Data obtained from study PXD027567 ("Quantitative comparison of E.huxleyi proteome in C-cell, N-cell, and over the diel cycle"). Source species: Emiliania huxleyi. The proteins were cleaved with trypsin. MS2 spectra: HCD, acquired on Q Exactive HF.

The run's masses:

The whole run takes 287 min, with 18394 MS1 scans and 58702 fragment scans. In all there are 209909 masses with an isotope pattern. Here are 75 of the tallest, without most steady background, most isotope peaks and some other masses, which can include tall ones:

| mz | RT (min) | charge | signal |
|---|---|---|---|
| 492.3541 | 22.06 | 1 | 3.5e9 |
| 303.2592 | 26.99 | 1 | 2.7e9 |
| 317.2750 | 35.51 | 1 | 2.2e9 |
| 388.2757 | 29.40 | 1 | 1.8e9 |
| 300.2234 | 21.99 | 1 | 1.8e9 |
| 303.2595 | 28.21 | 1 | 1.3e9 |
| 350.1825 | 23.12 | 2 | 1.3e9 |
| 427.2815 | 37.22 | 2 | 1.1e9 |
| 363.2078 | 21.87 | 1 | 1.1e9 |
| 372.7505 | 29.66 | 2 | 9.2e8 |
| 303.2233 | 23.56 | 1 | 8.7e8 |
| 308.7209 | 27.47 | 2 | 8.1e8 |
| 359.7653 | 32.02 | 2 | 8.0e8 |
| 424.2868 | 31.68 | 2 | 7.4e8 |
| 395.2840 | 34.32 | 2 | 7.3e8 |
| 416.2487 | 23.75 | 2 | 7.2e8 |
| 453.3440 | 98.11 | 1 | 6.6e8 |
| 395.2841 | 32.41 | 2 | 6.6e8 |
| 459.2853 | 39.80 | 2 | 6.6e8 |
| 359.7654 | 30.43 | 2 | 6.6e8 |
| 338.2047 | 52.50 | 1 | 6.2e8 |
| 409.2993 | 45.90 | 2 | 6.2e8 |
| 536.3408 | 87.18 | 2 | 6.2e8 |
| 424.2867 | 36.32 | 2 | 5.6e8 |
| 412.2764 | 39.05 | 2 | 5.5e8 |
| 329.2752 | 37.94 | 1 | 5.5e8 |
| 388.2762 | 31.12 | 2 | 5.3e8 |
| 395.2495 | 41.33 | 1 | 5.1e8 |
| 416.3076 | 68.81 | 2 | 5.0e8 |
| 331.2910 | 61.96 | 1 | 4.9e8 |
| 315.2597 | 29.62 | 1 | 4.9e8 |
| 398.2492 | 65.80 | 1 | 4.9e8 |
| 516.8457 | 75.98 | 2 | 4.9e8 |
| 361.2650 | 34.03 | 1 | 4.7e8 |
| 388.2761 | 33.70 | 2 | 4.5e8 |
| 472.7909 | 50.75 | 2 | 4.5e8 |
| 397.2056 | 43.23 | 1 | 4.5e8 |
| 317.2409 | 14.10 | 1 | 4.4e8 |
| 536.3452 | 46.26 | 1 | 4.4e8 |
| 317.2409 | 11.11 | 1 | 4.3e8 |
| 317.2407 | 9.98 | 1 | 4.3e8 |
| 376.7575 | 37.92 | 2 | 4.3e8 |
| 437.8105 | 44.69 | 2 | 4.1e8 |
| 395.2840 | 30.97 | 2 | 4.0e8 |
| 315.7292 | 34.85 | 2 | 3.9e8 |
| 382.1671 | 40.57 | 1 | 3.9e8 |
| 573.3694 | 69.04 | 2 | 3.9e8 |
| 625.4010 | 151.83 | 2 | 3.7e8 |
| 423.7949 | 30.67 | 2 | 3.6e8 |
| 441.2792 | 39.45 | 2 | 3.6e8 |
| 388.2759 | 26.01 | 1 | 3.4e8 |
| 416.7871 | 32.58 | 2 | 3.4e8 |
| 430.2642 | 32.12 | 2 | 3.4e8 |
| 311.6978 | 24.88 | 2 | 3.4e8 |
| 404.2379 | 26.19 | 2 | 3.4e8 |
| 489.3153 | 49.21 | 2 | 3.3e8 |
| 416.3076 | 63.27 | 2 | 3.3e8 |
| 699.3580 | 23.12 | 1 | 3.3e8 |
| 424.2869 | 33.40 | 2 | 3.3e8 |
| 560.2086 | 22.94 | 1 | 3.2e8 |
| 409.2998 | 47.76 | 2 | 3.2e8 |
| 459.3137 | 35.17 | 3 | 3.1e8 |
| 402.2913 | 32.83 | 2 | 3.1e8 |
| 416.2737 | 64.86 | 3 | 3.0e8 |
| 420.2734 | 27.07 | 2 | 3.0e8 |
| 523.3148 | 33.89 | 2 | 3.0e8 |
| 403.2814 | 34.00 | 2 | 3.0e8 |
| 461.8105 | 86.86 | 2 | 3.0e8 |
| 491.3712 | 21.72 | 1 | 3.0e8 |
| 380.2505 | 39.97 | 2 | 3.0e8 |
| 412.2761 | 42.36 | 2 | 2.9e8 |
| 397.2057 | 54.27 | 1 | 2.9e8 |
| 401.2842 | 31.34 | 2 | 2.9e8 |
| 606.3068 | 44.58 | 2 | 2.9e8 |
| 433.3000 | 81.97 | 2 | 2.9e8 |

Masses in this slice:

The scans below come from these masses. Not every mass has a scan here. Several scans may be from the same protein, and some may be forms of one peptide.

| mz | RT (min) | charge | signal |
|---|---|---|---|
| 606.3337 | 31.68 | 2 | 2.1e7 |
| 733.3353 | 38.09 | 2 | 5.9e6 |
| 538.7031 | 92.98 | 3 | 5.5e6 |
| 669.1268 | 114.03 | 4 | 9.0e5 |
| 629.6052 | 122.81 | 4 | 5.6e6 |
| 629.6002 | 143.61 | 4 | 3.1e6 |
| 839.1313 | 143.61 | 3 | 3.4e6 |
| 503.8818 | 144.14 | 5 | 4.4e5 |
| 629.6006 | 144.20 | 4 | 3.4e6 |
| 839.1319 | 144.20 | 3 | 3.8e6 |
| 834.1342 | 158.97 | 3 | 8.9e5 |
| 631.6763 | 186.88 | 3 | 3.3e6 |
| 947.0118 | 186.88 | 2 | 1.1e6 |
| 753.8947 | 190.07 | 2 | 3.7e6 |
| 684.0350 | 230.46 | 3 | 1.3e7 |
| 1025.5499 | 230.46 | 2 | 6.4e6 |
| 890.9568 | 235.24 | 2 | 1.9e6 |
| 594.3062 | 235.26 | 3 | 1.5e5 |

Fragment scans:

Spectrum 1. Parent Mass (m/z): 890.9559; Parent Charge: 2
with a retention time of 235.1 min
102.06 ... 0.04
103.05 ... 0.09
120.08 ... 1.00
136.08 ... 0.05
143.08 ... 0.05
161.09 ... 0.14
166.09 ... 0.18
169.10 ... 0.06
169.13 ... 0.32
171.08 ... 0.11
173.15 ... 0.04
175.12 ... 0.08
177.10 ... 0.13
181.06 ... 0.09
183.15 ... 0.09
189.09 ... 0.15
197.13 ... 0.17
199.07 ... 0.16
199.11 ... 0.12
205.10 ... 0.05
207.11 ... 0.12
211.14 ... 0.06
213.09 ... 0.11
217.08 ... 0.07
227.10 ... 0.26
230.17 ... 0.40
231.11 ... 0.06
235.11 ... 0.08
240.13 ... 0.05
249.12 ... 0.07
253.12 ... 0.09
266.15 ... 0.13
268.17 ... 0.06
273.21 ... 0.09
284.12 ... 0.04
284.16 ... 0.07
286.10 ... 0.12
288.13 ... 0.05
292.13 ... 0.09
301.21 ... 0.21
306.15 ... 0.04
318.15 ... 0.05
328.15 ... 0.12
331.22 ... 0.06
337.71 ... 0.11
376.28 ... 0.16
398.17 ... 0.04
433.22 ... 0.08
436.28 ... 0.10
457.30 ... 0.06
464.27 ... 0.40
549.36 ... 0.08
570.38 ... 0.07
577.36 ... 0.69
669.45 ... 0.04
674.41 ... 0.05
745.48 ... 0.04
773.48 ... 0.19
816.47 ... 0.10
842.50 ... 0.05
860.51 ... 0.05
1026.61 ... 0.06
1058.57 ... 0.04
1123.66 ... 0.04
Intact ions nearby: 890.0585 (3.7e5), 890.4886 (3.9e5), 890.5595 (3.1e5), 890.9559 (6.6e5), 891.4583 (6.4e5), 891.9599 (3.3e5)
Peptide call: (tmt)-AYLPVSESFGFTSF - 0.99
Matched peaks:
166.09,y1
253.12,y2
301.21,b1
464.27,b2
577.36,b3
674.41,b4
773.48,b5
860.51,b6
235.11,y2-18
842.50,b6-18
1058.57,b8-18
273.21,a1
436.28,a2
549.36,a3
745.48,a5
161.09,int TS-28
169.13,int PV-28
171.08,int TS-18
177.10,int FG-28
183.15,int LP-28
189.09,int TS
197.13,int PV
199.07,int SE-18
205.10,int FG
211.14,int LP
217.08,int SE
231.11,int FT-18
249.12,int FT
266.15,int PVS-18
284.16,int PVS
288.13,int GFT-18
292.13,int SFG
306.15,int GFT
102.06,imm. E
120.08,imm. F
136.08,imm. Y
230.17,cleaved tag

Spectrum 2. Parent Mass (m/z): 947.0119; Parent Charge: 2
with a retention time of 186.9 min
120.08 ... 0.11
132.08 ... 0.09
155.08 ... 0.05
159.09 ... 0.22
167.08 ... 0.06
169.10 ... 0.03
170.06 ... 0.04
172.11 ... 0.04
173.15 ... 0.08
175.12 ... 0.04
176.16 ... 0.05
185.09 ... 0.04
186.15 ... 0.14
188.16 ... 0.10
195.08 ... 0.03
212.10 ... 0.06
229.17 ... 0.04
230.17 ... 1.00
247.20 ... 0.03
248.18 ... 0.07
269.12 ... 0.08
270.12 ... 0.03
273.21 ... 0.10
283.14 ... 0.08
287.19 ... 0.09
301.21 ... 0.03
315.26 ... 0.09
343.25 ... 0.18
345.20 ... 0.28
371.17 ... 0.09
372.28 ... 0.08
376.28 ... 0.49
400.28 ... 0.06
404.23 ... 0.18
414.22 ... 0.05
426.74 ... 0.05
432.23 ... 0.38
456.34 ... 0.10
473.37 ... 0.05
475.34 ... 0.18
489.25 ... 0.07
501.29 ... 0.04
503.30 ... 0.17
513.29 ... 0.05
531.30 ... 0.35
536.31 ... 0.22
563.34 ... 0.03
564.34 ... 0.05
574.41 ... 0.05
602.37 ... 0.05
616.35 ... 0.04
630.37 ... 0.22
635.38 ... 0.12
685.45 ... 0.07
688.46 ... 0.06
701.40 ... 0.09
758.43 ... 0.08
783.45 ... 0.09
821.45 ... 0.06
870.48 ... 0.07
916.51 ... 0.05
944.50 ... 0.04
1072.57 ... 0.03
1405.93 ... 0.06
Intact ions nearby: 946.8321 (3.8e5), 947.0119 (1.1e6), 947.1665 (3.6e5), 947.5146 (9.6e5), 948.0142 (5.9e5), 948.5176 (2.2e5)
Peptide call: (tmt)-DSVVAGWQWVC(cam)K(tmt) - 0.99
Matched peaks:
376.28,y1
536.31,y2
635.38,y3
821.45,y4
345.20,b1
432.23,b2
531.30,b3
630.37,b4
701.40,b5
758.43,b6
944.50,b7
1072.57,b8
414.22,b2-18
513.29,b3-18
404.23,a2
503.30,a3
602.37,a4
916.51,a7
159.09,imm. W
230.17,cleaved tag

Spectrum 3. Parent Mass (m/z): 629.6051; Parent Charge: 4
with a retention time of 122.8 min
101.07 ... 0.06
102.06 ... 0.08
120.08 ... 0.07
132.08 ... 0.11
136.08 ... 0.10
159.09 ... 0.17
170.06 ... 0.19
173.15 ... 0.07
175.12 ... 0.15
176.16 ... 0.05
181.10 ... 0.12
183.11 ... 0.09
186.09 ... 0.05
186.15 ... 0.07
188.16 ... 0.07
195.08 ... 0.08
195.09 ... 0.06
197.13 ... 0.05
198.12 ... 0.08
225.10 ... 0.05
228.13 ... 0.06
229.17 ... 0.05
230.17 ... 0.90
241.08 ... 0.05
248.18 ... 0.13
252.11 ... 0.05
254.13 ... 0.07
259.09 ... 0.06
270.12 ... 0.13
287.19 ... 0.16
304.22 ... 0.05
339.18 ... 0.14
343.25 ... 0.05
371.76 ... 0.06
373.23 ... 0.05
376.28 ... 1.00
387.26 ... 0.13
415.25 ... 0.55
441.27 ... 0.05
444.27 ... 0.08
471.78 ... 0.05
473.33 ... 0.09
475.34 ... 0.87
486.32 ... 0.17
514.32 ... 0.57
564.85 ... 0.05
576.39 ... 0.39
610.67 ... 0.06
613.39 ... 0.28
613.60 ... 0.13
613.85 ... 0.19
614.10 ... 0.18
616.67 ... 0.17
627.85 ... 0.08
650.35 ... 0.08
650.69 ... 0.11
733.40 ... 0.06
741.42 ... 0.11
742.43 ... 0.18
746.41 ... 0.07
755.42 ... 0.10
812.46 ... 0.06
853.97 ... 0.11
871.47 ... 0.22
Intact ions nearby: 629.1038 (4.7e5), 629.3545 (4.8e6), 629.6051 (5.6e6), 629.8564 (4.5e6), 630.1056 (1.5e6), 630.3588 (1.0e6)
Peptide call: (tmt)-GQVVEEINRPGTPM(ox)WTVK(tmt) - 0.80
Matched peaks:
376.28,y1
475.34,y2
576.39,y3
287.19,b1
415.25,b2
514.32,b3
613.39,b4
742.43,b5
871.47,b6
627.85,b9(2+)
755.42,b12(2+)
373.23,y4-17(2+)
746.41,b12-18(2+)
387.26,a2
486.32,a3
613.60,precursor-64(4+)
228.13,int QV
241.08,int EE-18
259.09,int EE
101.07,imm. Q
102.06,imm. E
159.09,imm. W
230.17,cleaved tag
613.85,precursor-64(4+) iso1
614.10,precursor-64(4+) iso2

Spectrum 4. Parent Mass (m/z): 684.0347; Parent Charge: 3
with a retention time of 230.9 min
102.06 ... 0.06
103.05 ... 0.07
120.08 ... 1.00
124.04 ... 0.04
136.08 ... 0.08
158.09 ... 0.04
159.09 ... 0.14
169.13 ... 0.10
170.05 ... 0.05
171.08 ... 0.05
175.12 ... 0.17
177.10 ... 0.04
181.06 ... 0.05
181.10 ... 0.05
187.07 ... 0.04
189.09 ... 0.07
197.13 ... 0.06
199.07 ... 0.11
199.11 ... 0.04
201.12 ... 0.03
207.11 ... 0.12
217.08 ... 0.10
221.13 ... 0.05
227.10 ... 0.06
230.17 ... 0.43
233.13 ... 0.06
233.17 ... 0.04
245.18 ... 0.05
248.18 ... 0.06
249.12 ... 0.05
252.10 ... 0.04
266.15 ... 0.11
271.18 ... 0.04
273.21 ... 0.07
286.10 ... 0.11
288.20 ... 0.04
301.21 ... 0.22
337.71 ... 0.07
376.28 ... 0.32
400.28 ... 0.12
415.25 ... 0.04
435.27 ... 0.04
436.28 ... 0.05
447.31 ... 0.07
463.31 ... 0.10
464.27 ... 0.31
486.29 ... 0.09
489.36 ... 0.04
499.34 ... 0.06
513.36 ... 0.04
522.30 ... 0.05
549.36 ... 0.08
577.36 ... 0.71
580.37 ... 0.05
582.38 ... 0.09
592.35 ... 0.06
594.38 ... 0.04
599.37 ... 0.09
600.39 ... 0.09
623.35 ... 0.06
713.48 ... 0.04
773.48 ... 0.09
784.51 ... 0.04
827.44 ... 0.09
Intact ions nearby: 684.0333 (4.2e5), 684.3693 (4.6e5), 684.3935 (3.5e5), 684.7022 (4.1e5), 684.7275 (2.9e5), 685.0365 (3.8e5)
Relative to scan 1, this peptide measures about 269.19 Da heavier. Recurring here: scan 1's b1, b2, b3 and b5. Moved by the same mass: that scan's y1 to 435.27 (y3 here), y2 to 522.30 (y4 here).
Peptide call: (tmt)-AYLPVSESFGFTSFLR - 0.99
Matched peaks:
175.12,y1
288.20,y2
435.27,y3
522.30,y4
623.35,y5
827.44,y7
301.21,b1
464.27,b2
577.36,b3
773.48,b5
158.09,y1-17
271.18,y2-17
273.21,a1
436.28,a2
549.36,a3
169.13,int PV-28
171.08,int TS-18
189.09,int TS
197.13,int PV
199.07,int SE-18
217.08,int SE
221.13,int FT-28
249.12,int FT
102.06,imm. E
120.08,imm. F
136.08,imm. Y
230.17,cleaved tag

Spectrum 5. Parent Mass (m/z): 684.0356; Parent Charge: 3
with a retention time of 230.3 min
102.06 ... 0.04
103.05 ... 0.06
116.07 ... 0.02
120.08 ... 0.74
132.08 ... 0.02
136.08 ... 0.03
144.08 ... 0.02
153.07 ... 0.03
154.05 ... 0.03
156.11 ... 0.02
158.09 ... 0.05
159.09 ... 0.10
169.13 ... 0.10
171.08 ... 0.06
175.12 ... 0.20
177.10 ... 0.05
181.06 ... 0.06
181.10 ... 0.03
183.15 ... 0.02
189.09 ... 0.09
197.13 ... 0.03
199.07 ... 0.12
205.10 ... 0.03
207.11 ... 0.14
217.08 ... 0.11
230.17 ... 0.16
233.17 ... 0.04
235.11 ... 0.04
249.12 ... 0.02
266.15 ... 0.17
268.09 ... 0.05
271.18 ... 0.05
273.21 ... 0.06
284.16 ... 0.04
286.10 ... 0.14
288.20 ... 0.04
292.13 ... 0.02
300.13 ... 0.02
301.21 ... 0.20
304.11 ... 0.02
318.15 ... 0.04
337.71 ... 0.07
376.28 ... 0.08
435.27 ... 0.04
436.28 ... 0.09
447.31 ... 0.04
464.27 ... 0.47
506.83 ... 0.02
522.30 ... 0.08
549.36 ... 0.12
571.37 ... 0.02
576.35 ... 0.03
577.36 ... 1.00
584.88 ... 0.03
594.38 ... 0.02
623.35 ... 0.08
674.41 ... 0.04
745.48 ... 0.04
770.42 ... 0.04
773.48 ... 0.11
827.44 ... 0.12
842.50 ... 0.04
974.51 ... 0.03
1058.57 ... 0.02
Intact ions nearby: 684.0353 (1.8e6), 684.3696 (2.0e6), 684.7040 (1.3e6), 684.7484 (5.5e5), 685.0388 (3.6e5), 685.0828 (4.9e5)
The same precursor as scan 4. Shared peaks include that scan's b3, b5, y1, y2, y3, y4, y5 and y7.
Peptide call: (tmt)-AYLPVSESFGFTSFLR - 0.99
Matched peaks:
175.12,y1
288.20,y2
435.27,y3
522.30,y4
623.35,y5
770.42,y6
827.44,y7
974.51,y8
301.21,b1
464.27,b2
577.36,b3
674.41,b4
773.48,b5
158.09,y1-17
271.18,y2-17
842.50,b6-18
1058.57,b8-18
273.21,a1
436.28,a2
549.36,a3
745.48,a5
169.13,int PV-28
171.08,int TS-18
177.10,int FG-28
189.09,int TS
197.13,int PV
199.07,int SE-18
205.10,int FG
207.11,int SF-28
217.08,int SE
235.11,int SF
249.12,int FT
266.15,int PVS-18
284.16,int PVS
286.10,int SES-18
292.13,int SFG
304.11,int SES
102.06,imm. E
120.08,imm. F
136.08,imm. Y
230.17,cleaved tag

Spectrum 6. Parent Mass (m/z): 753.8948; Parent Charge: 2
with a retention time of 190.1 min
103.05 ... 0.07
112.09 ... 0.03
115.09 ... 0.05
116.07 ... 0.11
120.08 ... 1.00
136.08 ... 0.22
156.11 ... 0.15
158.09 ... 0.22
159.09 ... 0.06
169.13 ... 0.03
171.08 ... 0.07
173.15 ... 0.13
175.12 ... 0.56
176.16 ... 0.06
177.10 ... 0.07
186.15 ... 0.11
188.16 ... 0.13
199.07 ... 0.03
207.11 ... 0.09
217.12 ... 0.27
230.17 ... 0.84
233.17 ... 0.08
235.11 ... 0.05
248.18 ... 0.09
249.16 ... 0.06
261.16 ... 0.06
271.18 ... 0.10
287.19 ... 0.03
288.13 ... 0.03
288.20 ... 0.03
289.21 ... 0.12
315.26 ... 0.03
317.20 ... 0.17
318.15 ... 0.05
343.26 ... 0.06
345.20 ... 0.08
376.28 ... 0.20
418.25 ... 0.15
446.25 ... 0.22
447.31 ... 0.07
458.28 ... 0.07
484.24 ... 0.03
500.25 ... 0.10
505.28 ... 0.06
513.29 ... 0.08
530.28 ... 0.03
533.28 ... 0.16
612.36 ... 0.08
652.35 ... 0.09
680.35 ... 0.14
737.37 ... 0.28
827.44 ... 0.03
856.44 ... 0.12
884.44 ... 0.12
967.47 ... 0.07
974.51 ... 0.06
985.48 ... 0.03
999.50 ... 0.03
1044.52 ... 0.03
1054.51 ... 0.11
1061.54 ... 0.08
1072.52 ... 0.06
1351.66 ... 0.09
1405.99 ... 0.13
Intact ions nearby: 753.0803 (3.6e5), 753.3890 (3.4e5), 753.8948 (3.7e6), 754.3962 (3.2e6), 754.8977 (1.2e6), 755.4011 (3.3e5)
Against scan 4, the neutral mass is about 543.31 Da lighter. The peaks in common include that scan's y1, y2 and y7.
Peptide call: (tmt)-SESFGFTSFLR - 0.99
Matched peaks:
175.12,y1
288.20,y2
827.44,y7
974.51,y8
1061.54,y9
317.20,b1
446.25,b2
533.28,b3
680.35,b4
737.37,b5
884.44,b6
985.48,b7
1072.52,b8
158.09,y1-17
271.18,y2-17
1044.52,y9-17
967.47,b7-18
1054.51,b8-18
289.21,a1
418.25,a2
505.28,a3
652.35,a4
856.44,a6
207.11,int SF-28
233.17,int FL-28
235.11,int SF
261.16,int FL
112.09,imm. R-17
120.08,imm. F
230.17,cleaved tag

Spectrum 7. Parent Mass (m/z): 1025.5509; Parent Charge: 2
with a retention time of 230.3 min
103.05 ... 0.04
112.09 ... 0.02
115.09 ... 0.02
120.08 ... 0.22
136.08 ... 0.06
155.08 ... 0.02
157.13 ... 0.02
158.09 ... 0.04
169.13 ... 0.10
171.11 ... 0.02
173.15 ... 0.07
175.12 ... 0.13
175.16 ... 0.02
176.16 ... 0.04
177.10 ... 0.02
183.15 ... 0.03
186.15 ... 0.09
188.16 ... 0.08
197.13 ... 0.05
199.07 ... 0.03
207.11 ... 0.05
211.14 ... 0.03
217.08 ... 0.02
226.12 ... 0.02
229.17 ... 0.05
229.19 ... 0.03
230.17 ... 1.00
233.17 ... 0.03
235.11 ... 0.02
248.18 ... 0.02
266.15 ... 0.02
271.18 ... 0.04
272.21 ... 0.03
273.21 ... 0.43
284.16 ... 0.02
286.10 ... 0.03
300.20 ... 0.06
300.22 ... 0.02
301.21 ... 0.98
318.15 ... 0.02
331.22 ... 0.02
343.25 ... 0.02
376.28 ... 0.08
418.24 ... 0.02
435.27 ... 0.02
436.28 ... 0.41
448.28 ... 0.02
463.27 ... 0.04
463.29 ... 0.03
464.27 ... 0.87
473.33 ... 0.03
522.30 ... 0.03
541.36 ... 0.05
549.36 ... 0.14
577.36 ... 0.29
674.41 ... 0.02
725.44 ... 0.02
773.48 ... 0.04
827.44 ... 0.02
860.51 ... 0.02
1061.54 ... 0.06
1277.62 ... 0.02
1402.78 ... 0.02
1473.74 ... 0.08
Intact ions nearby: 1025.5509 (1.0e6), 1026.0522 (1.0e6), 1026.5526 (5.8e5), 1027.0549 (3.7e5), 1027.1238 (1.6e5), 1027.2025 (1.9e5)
Same neutral mass as scan 5, at another charge and at about the same time. Shared peaks include that scan's b2, b3, b4, b5, y1, y3, y4 and y7.
Peptide call: (tmt)-AYLPVSESFGFTSFLR - 0.99
Matched peaks:
175.12,y1
435.27,y3
522.30,y4
827.44,y7
1061.54,y9
1277.62,y11
1473.74,y13
301.21,b1
464.27,b2
577.36,b3
674.41,b4
773.48,b5
860.51,b6
158.09,y1-17
271.18,y2-17
418.24,y3-17
273.21,a1
436.28,a2
549.36,a3
169.13,int PV-28
183.15,int LP-28
197.13,int PV
199.07,int SE-18
207.11,int SF-28
211.14,int LP
217.08,int SE
235.11,int SF
266.15,int PVS-18
284.16,int PVS
112.09,imm. R-17
120.08,imm. F
136.08,imm. Y
230.17,cleaved tag

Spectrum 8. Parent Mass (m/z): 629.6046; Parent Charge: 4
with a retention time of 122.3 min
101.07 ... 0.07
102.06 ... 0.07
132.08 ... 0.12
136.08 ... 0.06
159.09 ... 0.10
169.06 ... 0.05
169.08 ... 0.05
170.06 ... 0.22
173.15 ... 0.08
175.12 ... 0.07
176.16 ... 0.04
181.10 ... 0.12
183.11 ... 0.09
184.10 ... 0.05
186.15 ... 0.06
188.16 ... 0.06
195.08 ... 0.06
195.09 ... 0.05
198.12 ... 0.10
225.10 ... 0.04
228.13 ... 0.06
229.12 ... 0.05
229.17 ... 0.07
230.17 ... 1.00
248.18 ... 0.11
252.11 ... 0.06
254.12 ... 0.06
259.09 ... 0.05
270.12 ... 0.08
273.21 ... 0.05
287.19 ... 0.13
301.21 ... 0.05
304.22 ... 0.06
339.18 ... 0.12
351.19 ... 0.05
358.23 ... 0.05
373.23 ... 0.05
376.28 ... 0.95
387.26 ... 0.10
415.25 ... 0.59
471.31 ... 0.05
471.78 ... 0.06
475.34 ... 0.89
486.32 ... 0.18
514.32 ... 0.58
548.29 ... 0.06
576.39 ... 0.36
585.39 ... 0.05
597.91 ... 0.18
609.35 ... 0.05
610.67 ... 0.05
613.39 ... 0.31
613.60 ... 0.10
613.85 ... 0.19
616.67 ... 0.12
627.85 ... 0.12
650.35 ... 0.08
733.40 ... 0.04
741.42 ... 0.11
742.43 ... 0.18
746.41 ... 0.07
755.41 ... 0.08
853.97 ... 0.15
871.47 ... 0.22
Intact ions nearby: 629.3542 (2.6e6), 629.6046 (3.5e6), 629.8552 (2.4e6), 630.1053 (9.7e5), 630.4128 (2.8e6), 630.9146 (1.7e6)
Peptide call: (tmt)-GQVVEEINRPGTPM(ox)WTVK(tmt) - 0.80
Matched peaks:
376.28,y1
475.34,y2
576.39,y3
287.19,b1
415.25,b2
514.32,b3
613.39,b4
742.43,b5
871.47,b6
627.85,b9(2+)
755.41,b12(2+)
373.23,y4-17(2+)
746.41,b12-18(2+)
387.26,a2
486.32,a3
585.39,a4
613.60,precursor-64(4+)
228.13,int QV
229.12,int VE
259.09,int EE
101.07,imm. Q
102.06,imm. E
159.09,imm. W
230.17,cleaved tag
613.85,precursor-64(4+) iso1

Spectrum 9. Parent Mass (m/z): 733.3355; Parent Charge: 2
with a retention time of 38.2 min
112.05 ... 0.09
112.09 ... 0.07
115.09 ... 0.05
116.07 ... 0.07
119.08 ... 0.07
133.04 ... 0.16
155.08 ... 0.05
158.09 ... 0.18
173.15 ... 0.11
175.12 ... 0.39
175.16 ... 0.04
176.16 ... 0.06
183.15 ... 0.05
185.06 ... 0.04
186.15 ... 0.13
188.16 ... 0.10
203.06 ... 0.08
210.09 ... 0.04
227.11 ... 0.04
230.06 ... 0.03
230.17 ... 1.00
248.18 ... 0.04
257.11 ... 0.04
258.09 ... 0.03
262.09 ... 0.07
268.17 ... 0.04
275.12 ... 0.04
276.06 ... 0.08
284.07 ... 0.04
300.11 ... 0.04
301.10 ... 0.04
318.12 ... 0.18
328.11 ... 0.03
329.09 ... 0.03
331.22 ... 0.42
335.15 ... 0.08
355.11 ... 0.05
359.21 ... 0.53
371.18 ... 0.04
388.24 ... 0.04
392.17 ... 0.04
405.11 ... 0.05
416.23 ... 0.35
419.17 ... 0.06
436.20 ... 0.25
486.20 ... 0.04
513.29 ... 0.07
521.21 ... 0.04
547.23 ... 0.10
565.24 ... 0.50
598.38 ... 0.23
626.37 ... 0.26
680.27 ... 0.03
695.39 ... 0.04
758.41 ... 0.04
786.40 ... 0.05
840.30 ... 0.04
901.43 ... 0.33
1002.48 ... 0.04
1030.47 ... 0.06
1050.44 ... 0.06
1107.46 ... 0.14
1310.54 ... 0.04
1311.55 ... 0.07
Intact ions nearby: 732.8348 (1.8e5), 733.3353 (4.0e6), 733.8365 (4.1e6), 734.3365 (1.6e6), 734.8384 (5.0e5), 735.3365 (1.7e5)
Peptide call: (tmt)-EGPLC(cam)DETC(cam)R - 0.99
Matched peaks:
175.12,y1
335.15,y2
436.20,y3
565.24,y4
680.27,y5
840.30,y6
1050.44,y8
1107.46,y9
359.21,b1
416.23,b2
513.29,b3
626.37,b4
786.40,b5
901.43,b6
1030.47,b7
158.09,y1-17
318.12,y2-17
419.17,y3-17
547.23,y4-18
331.22,a1
388.24,a2
598.38,a4
758.41,a5
1002.48,a7
155.08,int GP
262.09,int TC(cam)
268.17,int GPL
276.06,int C(cam)D
371.18,int PLC(cam)
405.11,int C(cam)DE
486.20,int PLC(cam)D
112.09,imm. R-17
133.04,imm. C(cam)
230.17,cleaved tag

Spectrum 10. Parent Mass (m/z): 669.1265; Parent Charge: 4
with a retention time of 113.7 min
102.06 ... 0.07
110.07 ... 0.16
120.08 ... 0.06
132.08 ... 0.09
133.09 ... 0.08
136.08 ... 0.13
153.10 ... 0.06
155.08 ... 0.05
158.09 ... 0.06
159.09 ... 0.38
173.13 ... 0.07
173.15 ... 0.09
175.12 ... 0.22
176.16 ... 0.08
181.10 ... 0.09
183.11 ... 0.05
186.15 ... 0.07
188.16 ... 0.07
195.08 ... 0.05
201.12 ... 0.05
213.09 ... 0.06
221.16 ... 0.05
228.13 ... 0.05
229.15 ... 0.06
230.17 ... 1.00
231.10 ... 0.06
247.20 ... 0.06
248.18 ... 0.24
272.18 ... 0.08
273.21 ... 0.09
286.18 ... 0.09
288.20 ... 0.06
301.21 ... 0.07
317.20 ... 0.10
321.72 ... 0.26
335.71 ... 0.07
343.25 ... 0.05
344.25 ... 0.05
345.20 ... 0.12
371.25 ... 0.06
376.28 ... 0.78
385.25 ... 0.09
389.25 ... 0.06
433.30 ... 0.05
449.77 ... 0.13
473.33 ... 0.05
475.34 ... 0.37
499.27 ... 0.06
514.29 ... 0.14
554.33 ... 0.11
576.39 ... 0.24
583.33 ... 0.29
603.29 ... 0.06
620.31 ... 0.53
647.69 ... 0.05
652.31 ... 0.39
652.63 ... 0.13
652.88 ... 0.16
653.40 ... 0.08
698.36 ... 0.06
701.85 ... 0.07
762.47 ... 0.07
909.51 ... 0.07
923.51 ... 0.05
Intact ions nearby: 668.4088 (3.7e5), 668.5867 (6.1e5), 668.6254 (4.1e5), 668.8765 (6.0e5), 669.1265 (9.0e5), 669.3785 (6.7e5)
Peptide call: (tmt)-RGQVVEEINRPGTPM(ox)WTVK(tmt) picked at isotope +2 - 0.80 or (tmt)-RGQVVEEINRP(ox)GTPMWTVK(tmt) picked at isotope +2 - 0.15
Same sequence; the site is what is uncertain.
Matched peaks (best match):
376.28,y1
475.34,y2
576.39,y3
762.47,y4
909.51,y5
286.18,b3(2+)
335.71,b4(2+)
385.25,b5(2+)
449.77,b6(2+)
514.29,b7(2+)
554.33,b3-17
653.40,b4-17
652.63,precursor-64(4+)
102.06,imm. E
159.09,imm. W
230.17,cleaved tag
652.88,precursor-64(4+) iso1

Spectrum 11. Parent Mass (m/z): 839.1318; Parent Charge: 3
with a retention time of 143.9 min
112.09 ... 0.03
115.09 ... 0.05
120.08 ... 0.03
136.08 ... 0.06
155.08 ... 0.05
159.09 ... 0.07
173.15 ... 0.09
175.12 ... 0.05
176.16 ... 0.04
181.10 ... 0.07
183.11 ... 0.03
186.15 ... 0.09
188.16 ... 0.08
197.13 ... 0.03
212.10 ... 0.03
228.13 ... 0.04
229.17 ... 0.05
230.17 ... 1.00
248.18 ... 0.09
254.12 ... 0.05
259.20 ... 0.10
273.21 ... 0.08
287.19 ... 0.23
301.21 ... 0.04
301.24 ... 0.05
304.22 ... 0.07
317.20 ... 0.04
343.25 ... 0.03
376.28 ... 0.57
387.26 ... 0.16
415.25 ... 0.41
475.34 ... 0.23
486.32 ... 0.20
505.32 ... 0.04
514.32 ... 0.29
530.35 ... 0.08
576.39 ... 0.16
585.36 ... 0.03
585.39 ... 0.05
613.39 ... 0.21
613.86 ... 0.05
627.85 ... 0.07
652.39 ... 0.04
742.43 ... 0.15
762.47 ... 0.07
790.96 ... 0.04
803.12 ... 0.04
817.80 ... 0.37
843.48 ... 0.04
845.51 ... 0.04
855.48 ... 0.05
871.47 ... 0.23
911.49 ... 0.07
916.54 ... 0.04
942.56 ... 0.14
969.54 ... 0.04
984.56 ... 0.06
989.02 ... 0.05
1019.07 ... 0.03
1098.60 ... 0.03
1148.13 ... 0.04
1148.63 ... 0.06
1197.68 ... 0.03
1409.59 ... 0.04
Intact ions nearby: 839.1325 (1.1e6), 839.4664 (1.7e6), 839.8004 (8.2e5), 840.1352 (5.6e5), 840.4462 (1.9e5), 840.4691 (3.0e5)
Peptide call: (tmt)-GQVVEEINRPGTPM(ox)WTVK(tmt) - 0.98
Matched peaks:
376.28,y1
475.34,y2
576.39,y3
762.47,y4
287.19,b1
415.25,b2
514.32,b3
613.39,b4
742.43,b5
871.47,b6
984.56,b7
1098.60,b8
627.85,b9(2+)
845.51,y5-64
942.56,y6-64
1197.68,y9-64
259.20,a1
387.26,a2
486.32,a3
585.39,a4
843.48,a6
817.80,precursor-64(3+)
155.08,int PG
228.13,int QV
112.09,imm. R-17
159.09,imm. W
230.17,cleaved tag

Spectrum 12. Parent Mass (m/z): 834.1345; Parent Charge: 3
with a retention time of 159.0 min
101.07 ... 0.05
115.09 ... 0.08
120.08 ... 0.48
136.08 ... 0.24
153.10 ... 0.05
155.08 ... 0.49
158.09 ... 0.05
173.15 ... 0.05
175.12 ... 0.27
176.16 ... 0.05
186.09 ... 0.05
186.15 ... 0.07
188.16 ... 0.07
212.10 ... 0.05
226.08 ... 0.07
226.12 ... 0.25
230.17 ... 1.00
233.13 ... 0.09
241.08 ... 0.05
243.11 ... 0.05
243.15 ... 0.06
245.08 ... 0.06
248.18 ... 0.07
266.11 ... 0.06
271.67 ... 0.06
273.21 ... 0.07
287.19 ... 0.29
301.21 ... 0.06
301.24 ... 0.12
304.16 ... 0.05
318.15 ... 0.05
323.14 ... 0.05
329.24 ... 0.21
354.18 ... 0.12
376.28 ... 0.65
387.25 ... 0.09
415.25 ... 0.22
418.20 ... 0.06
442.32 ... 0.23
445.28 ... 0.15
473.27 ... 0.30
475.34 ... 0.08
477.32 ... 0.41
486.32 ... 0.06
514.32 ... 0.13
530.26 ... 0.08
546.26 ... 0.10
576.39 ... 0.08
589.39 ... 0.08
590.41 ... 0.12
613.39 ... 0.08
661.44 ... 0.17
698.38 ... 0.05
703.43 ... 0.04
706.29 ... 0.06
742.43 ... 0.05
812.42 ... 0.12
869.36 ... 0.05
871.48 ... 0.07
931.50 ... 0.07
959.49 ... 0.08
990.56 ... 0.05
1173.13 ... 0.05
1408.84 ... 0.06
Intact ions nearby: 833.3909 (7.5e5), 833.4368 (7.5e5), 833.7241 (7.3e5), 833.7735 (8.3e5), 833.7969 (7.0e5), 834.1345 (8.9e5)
Peptide call: (tmt)-GQVVEEINRPGTPMWTVK(tmt) picked at isotope +1 - 0.99
Matched peaks:
376.28,y1
475.34,y2
576.39,y3
990.56,y6
287.19,b1
415.25,b2
514.32,b3
613.39,b4
742.43,b5
871.48,b6
387.25,a2
486.32,a3
101.07,imm. Q
230.17,cleaved tag

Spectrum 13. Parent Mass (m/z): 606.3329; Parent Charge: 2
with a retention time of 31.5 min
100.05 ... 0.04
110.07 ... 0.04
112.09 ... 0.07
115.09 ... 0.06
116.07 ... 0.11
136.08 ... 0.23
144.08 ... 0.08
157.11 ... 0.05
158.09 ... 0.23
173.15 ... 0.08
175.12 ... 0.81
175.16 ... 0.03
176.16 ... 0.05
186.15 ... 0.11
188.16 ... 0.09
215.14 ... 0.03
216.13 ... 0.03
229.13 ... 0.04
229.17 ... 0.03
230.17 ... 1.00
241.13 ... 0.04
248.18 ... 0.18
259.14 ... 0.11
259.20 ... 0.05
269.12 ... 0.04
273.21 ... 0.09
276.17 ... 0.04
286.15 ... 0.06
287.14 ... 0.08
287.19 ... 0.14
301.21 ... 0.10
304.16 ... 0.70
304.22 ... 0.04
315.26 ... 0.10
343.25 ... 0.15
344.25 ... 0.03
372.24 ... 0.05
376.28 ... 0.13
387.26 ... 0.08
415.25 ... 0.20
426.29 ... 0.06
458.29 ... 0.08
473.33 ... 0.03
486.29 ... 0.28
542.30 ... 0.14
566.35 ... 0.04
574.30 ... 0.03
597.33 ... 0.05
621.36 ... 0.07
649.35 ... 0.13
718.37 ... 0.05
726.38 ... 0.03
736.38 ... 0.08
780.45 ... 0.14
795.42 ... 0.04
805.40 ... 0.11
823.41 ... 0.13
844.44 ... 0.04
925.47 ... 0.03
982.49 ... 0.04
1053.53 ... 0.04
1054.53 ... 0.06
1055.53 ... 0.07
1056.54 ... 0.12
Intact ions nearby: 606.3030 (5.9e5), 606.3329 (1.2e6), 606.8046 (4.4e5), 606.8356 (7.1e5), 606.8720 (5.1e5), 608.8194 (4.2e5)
Peptide call: (tmt)-GQAYSSITR - 0.99
Matched peaks:
175.12,y1
276.17,y2
726.38,y6
925.47,y8
287.19,b1
415.25,b2
486.29,b3
649.35,b4
736.38,b5
823.41,b6
157.11,y1-18
158.09,y1-17
259.14,y2-17
718.37,b5-18
805.40,b6-18
259.20,a1
387.26,a2
458.29,a3
621.36,a4
795.42,a6
597.33,precursor-18(2+)
112.09,imm. R-17
136.08,imm. Y
230.17,cleaved tag

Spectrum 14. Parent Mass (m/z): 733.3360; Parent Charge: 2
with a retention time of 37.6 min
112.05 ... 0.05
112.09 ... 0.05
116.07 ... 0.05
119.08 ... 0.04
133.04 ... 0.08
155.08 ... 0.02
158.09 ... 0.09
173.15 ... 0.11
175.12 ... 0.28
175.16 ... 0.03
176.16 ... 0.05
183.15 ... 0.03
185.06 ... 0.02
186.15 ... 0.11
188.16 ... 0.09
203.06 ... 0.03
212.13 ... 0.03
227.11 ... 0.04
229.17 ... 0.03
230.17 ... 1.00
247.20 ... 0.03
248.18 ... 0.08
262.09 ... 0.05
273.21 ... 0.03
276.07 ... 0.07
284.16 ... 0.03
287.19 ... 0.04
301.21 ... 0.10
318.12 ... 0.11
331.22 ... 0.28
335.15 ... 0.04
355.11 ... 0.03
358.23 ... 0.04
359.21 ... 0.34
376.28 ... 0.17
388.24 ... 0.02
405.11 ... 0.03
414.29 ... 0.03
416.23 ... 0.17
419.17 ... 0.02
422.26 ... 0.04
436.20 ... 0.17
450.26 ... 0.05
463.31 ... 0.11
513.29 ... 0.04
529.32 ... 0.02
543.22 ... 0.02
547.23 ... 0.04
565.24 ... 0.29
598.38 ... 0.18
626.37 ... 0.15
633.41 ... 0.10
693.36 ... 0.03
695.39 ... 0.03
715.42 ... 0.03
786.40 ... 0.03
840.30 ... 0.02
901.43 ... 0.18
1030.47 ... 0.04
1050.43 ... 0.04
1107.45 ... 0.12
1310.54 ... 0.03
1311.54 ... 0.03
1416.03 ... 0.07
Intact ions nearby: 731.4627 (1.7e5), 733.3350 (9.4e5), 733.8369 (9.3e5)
Same precursor as scan 9. The peaks in common include scan 9's b7, y1, y2, y3, y4, y6, y8 and y9.
Peptide call: (tmt)-EGPLC(cam)DETC(cam)R - 0.99
Matched peaks:
175.12,y1
335.15,y2
436.20,y3
565.24,y4
840.30,y6
1050.43,y8
1107.45,y9
359.21,b1
416.23,b2
513.29,b3
626.37,b4
786.40,b5
901.43,b6
1030.47,b7
158.09,y1-17
318.12,y2-17
419.17,y3-17
547.23,y4-18
331.22,a1
388.24,a2
598.38,a4
155.08,int GP
262.09,int TC(cam)
276.07,int C(cam)D
405.11,int C(cam)DE
112.09,imm. R-17
133.04,imm. C(cam)
230.17,cleaved tag

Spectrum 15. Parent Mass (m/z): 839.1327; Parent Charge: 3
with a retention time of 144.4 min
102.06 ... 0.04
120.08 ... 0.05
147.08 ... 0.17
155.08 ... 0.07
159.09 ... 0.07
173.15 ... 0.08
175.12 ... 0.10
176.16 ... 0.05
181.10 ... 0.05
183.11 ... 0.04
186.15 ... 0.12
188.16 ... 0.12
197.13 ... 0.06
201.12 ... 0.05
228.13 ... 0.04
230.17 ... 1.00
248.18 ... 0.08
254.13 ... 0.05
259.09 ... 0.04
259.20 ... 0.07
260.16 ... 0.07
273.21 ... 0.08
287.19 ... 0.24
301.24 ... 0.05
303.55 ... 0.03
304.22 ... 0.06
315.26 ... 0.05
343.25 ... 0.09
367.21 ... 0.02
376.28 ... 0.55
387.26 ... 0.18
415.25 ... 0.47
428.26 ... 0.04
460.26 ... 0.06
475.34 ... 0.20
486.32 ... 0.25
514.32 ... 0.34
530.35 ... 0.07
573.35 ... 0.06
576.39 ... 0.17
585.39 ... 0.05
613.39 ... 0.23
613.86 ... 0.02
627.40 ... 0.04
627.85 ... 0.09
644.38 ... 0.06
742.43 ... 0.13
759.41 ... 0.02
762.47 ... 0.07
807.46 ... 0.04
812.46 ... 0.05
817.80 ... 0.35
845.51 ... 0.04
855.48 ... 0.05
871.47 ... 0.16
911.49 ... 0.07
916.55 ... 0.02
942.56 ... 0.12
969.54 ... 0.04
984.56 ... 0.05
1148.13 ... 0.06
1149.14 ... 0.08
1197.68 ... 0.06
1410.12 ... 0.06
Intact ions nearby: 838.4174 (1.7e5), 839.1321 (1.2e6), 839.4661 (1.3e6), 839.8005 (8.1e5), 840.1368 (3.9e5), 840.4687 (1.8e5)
The same precursor as scan 11. Recurring here: that scan's b5, b6, b7, b9(2+), y1, y2, y3 and y4.
Peptide call: (tmt)-GQVVEEINRPGTPM(ox)WTVK(tmt) - 0.99
Matched peaks:
376.28,y1
475.34,y2
576.39,y3
762.47,y4
287.19,b1
415.25,b2
514.32,b3
613.39,b4
742.43,b5
871.47,b6
984.56,b7
627.85,b9(2+)
845.51,y5-64
942.56,y6-64
1197.68,y9-64
259.20,a1
387.26,a2
486.32,a3
585.39,a4
817.80,precursor-64(3+)
155.08,int PG
183.11,int TV-18
201.12,int TV
228.13,int QV
259.09,int EE
102.06,imm. E
159.09,imm. W
230.17,cleaved tag

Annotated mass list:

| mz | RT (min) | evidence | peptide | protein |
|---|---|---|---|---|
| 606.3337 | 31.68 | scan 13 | (tmt)-GQAYSSITR | Tr-type G domain-containing protein (A0A6U8P4X7) |
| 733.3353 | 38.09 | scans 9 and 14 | (tmt)-EGPLC(cam)DETC(cam)R | Tr-type G domain-containing protein (A0A6U8P4X7) |
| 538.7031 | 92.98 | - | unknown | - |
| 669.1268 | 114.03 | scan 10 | (tmt)-RGQVVEEINRPGTPM(ox)WTVK(tmt) picked at isotope +2 (site uncertain) | Tr-type G domain-containing protein (A0A6U8P4X7) |
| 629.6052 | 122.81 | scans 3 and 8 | (tmt)-GQVVEEINRPGTPM(ox)WTVK(tmt) (uncertain) | Tr-type G domain-containing protein (A0A6U8P4X7), if the peptide is right |
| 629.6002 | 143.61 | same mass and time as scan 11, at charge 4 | (tmt)-GQVVEEINRPGTPM(ox)WTVK(tmt) | Tr-type G domain-containing protein (A0A6U8P4X7) |
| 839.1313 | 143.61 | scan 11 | (tmt)-GQVVEEINRPGTPM(ox)WTVK(tmt) | Tr-type G domain-containing protein (A0A6U8P4X7) |
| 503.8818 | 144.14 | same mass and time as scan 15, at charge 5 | (tmt)-GQVVEEINRPGTPM(ox)WTVK(tmt) | Tr-type G domain-containing protein (A0A6U8P4X7) |
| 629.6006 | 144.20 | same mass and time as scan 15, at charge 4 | (tmt)-GQVVEEINRPGTPM(ox)WTVK(tmt) | Tr-type G domain-containing protein (A0A6U8P4X7) |
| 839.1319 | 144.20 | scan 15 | (tmt)-GQVVEEINRPGTPM(ox)WTVK(tmt) | Tr-type G domain-containing protein (A0A6U8P4X7) |
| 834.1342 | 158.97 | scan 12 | (tmt)-GQVVEEINRPGTPMWTVK(tmt) picked at isotope +1 | Tr-type G domain-containing protein (A0A6U8P4X7) |
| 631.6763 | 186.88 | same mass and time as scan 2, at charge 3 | (tmt)-DSVVAGWQWVC(cam)K(tmt) | Tr-type G domain-containing protein (A0A6U8P4X7) |
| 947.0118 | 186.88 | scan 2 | (tmt)-DSVVAGWQWVC(cam)K(tmt) | Tr-type G domain-containing protein (A0A6U8P4X7) |
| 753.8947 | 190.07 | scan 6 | (tmt)-SESFGFTSFLR | Tr-type G domain-containing protein (A0A6U8P4X7) |
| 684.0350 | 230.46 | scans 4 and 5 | (tmt)-AYLPVSESFGFTSFLR | Tr-type G domain-containing protein (A0A6U8P4X7) |
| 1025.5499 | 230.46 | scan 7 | (tmt)-AYLPVSESFGFTSFLR | Tr-type G domain-containing protein (A0A6U8P4X7) |
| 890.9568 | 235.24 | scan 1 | (tmt)-AYLPVSESFGFTSF | Tr-type G domain-containing protein (A0A6U8P4X7) |
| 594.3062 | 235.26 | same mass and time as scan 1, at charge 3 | (tmt)-AYLPVSESFGFTSF | Tr-type G domain-containing protein (A0A6U8P4X7) |

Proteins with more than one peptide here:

- Scans 1, 2, 4, 5, 6, 7, 9, 10, 11, 12, 13, 14 and 15: 8 peptides of Tr-type G domain-containing protein (EHUX00137_LOCUS26788, A0A6U8P4X7). These scans cover residues 669-690, 749-757 and 759-793 of its 849 residues. Scans 3 and 8 may belong here too.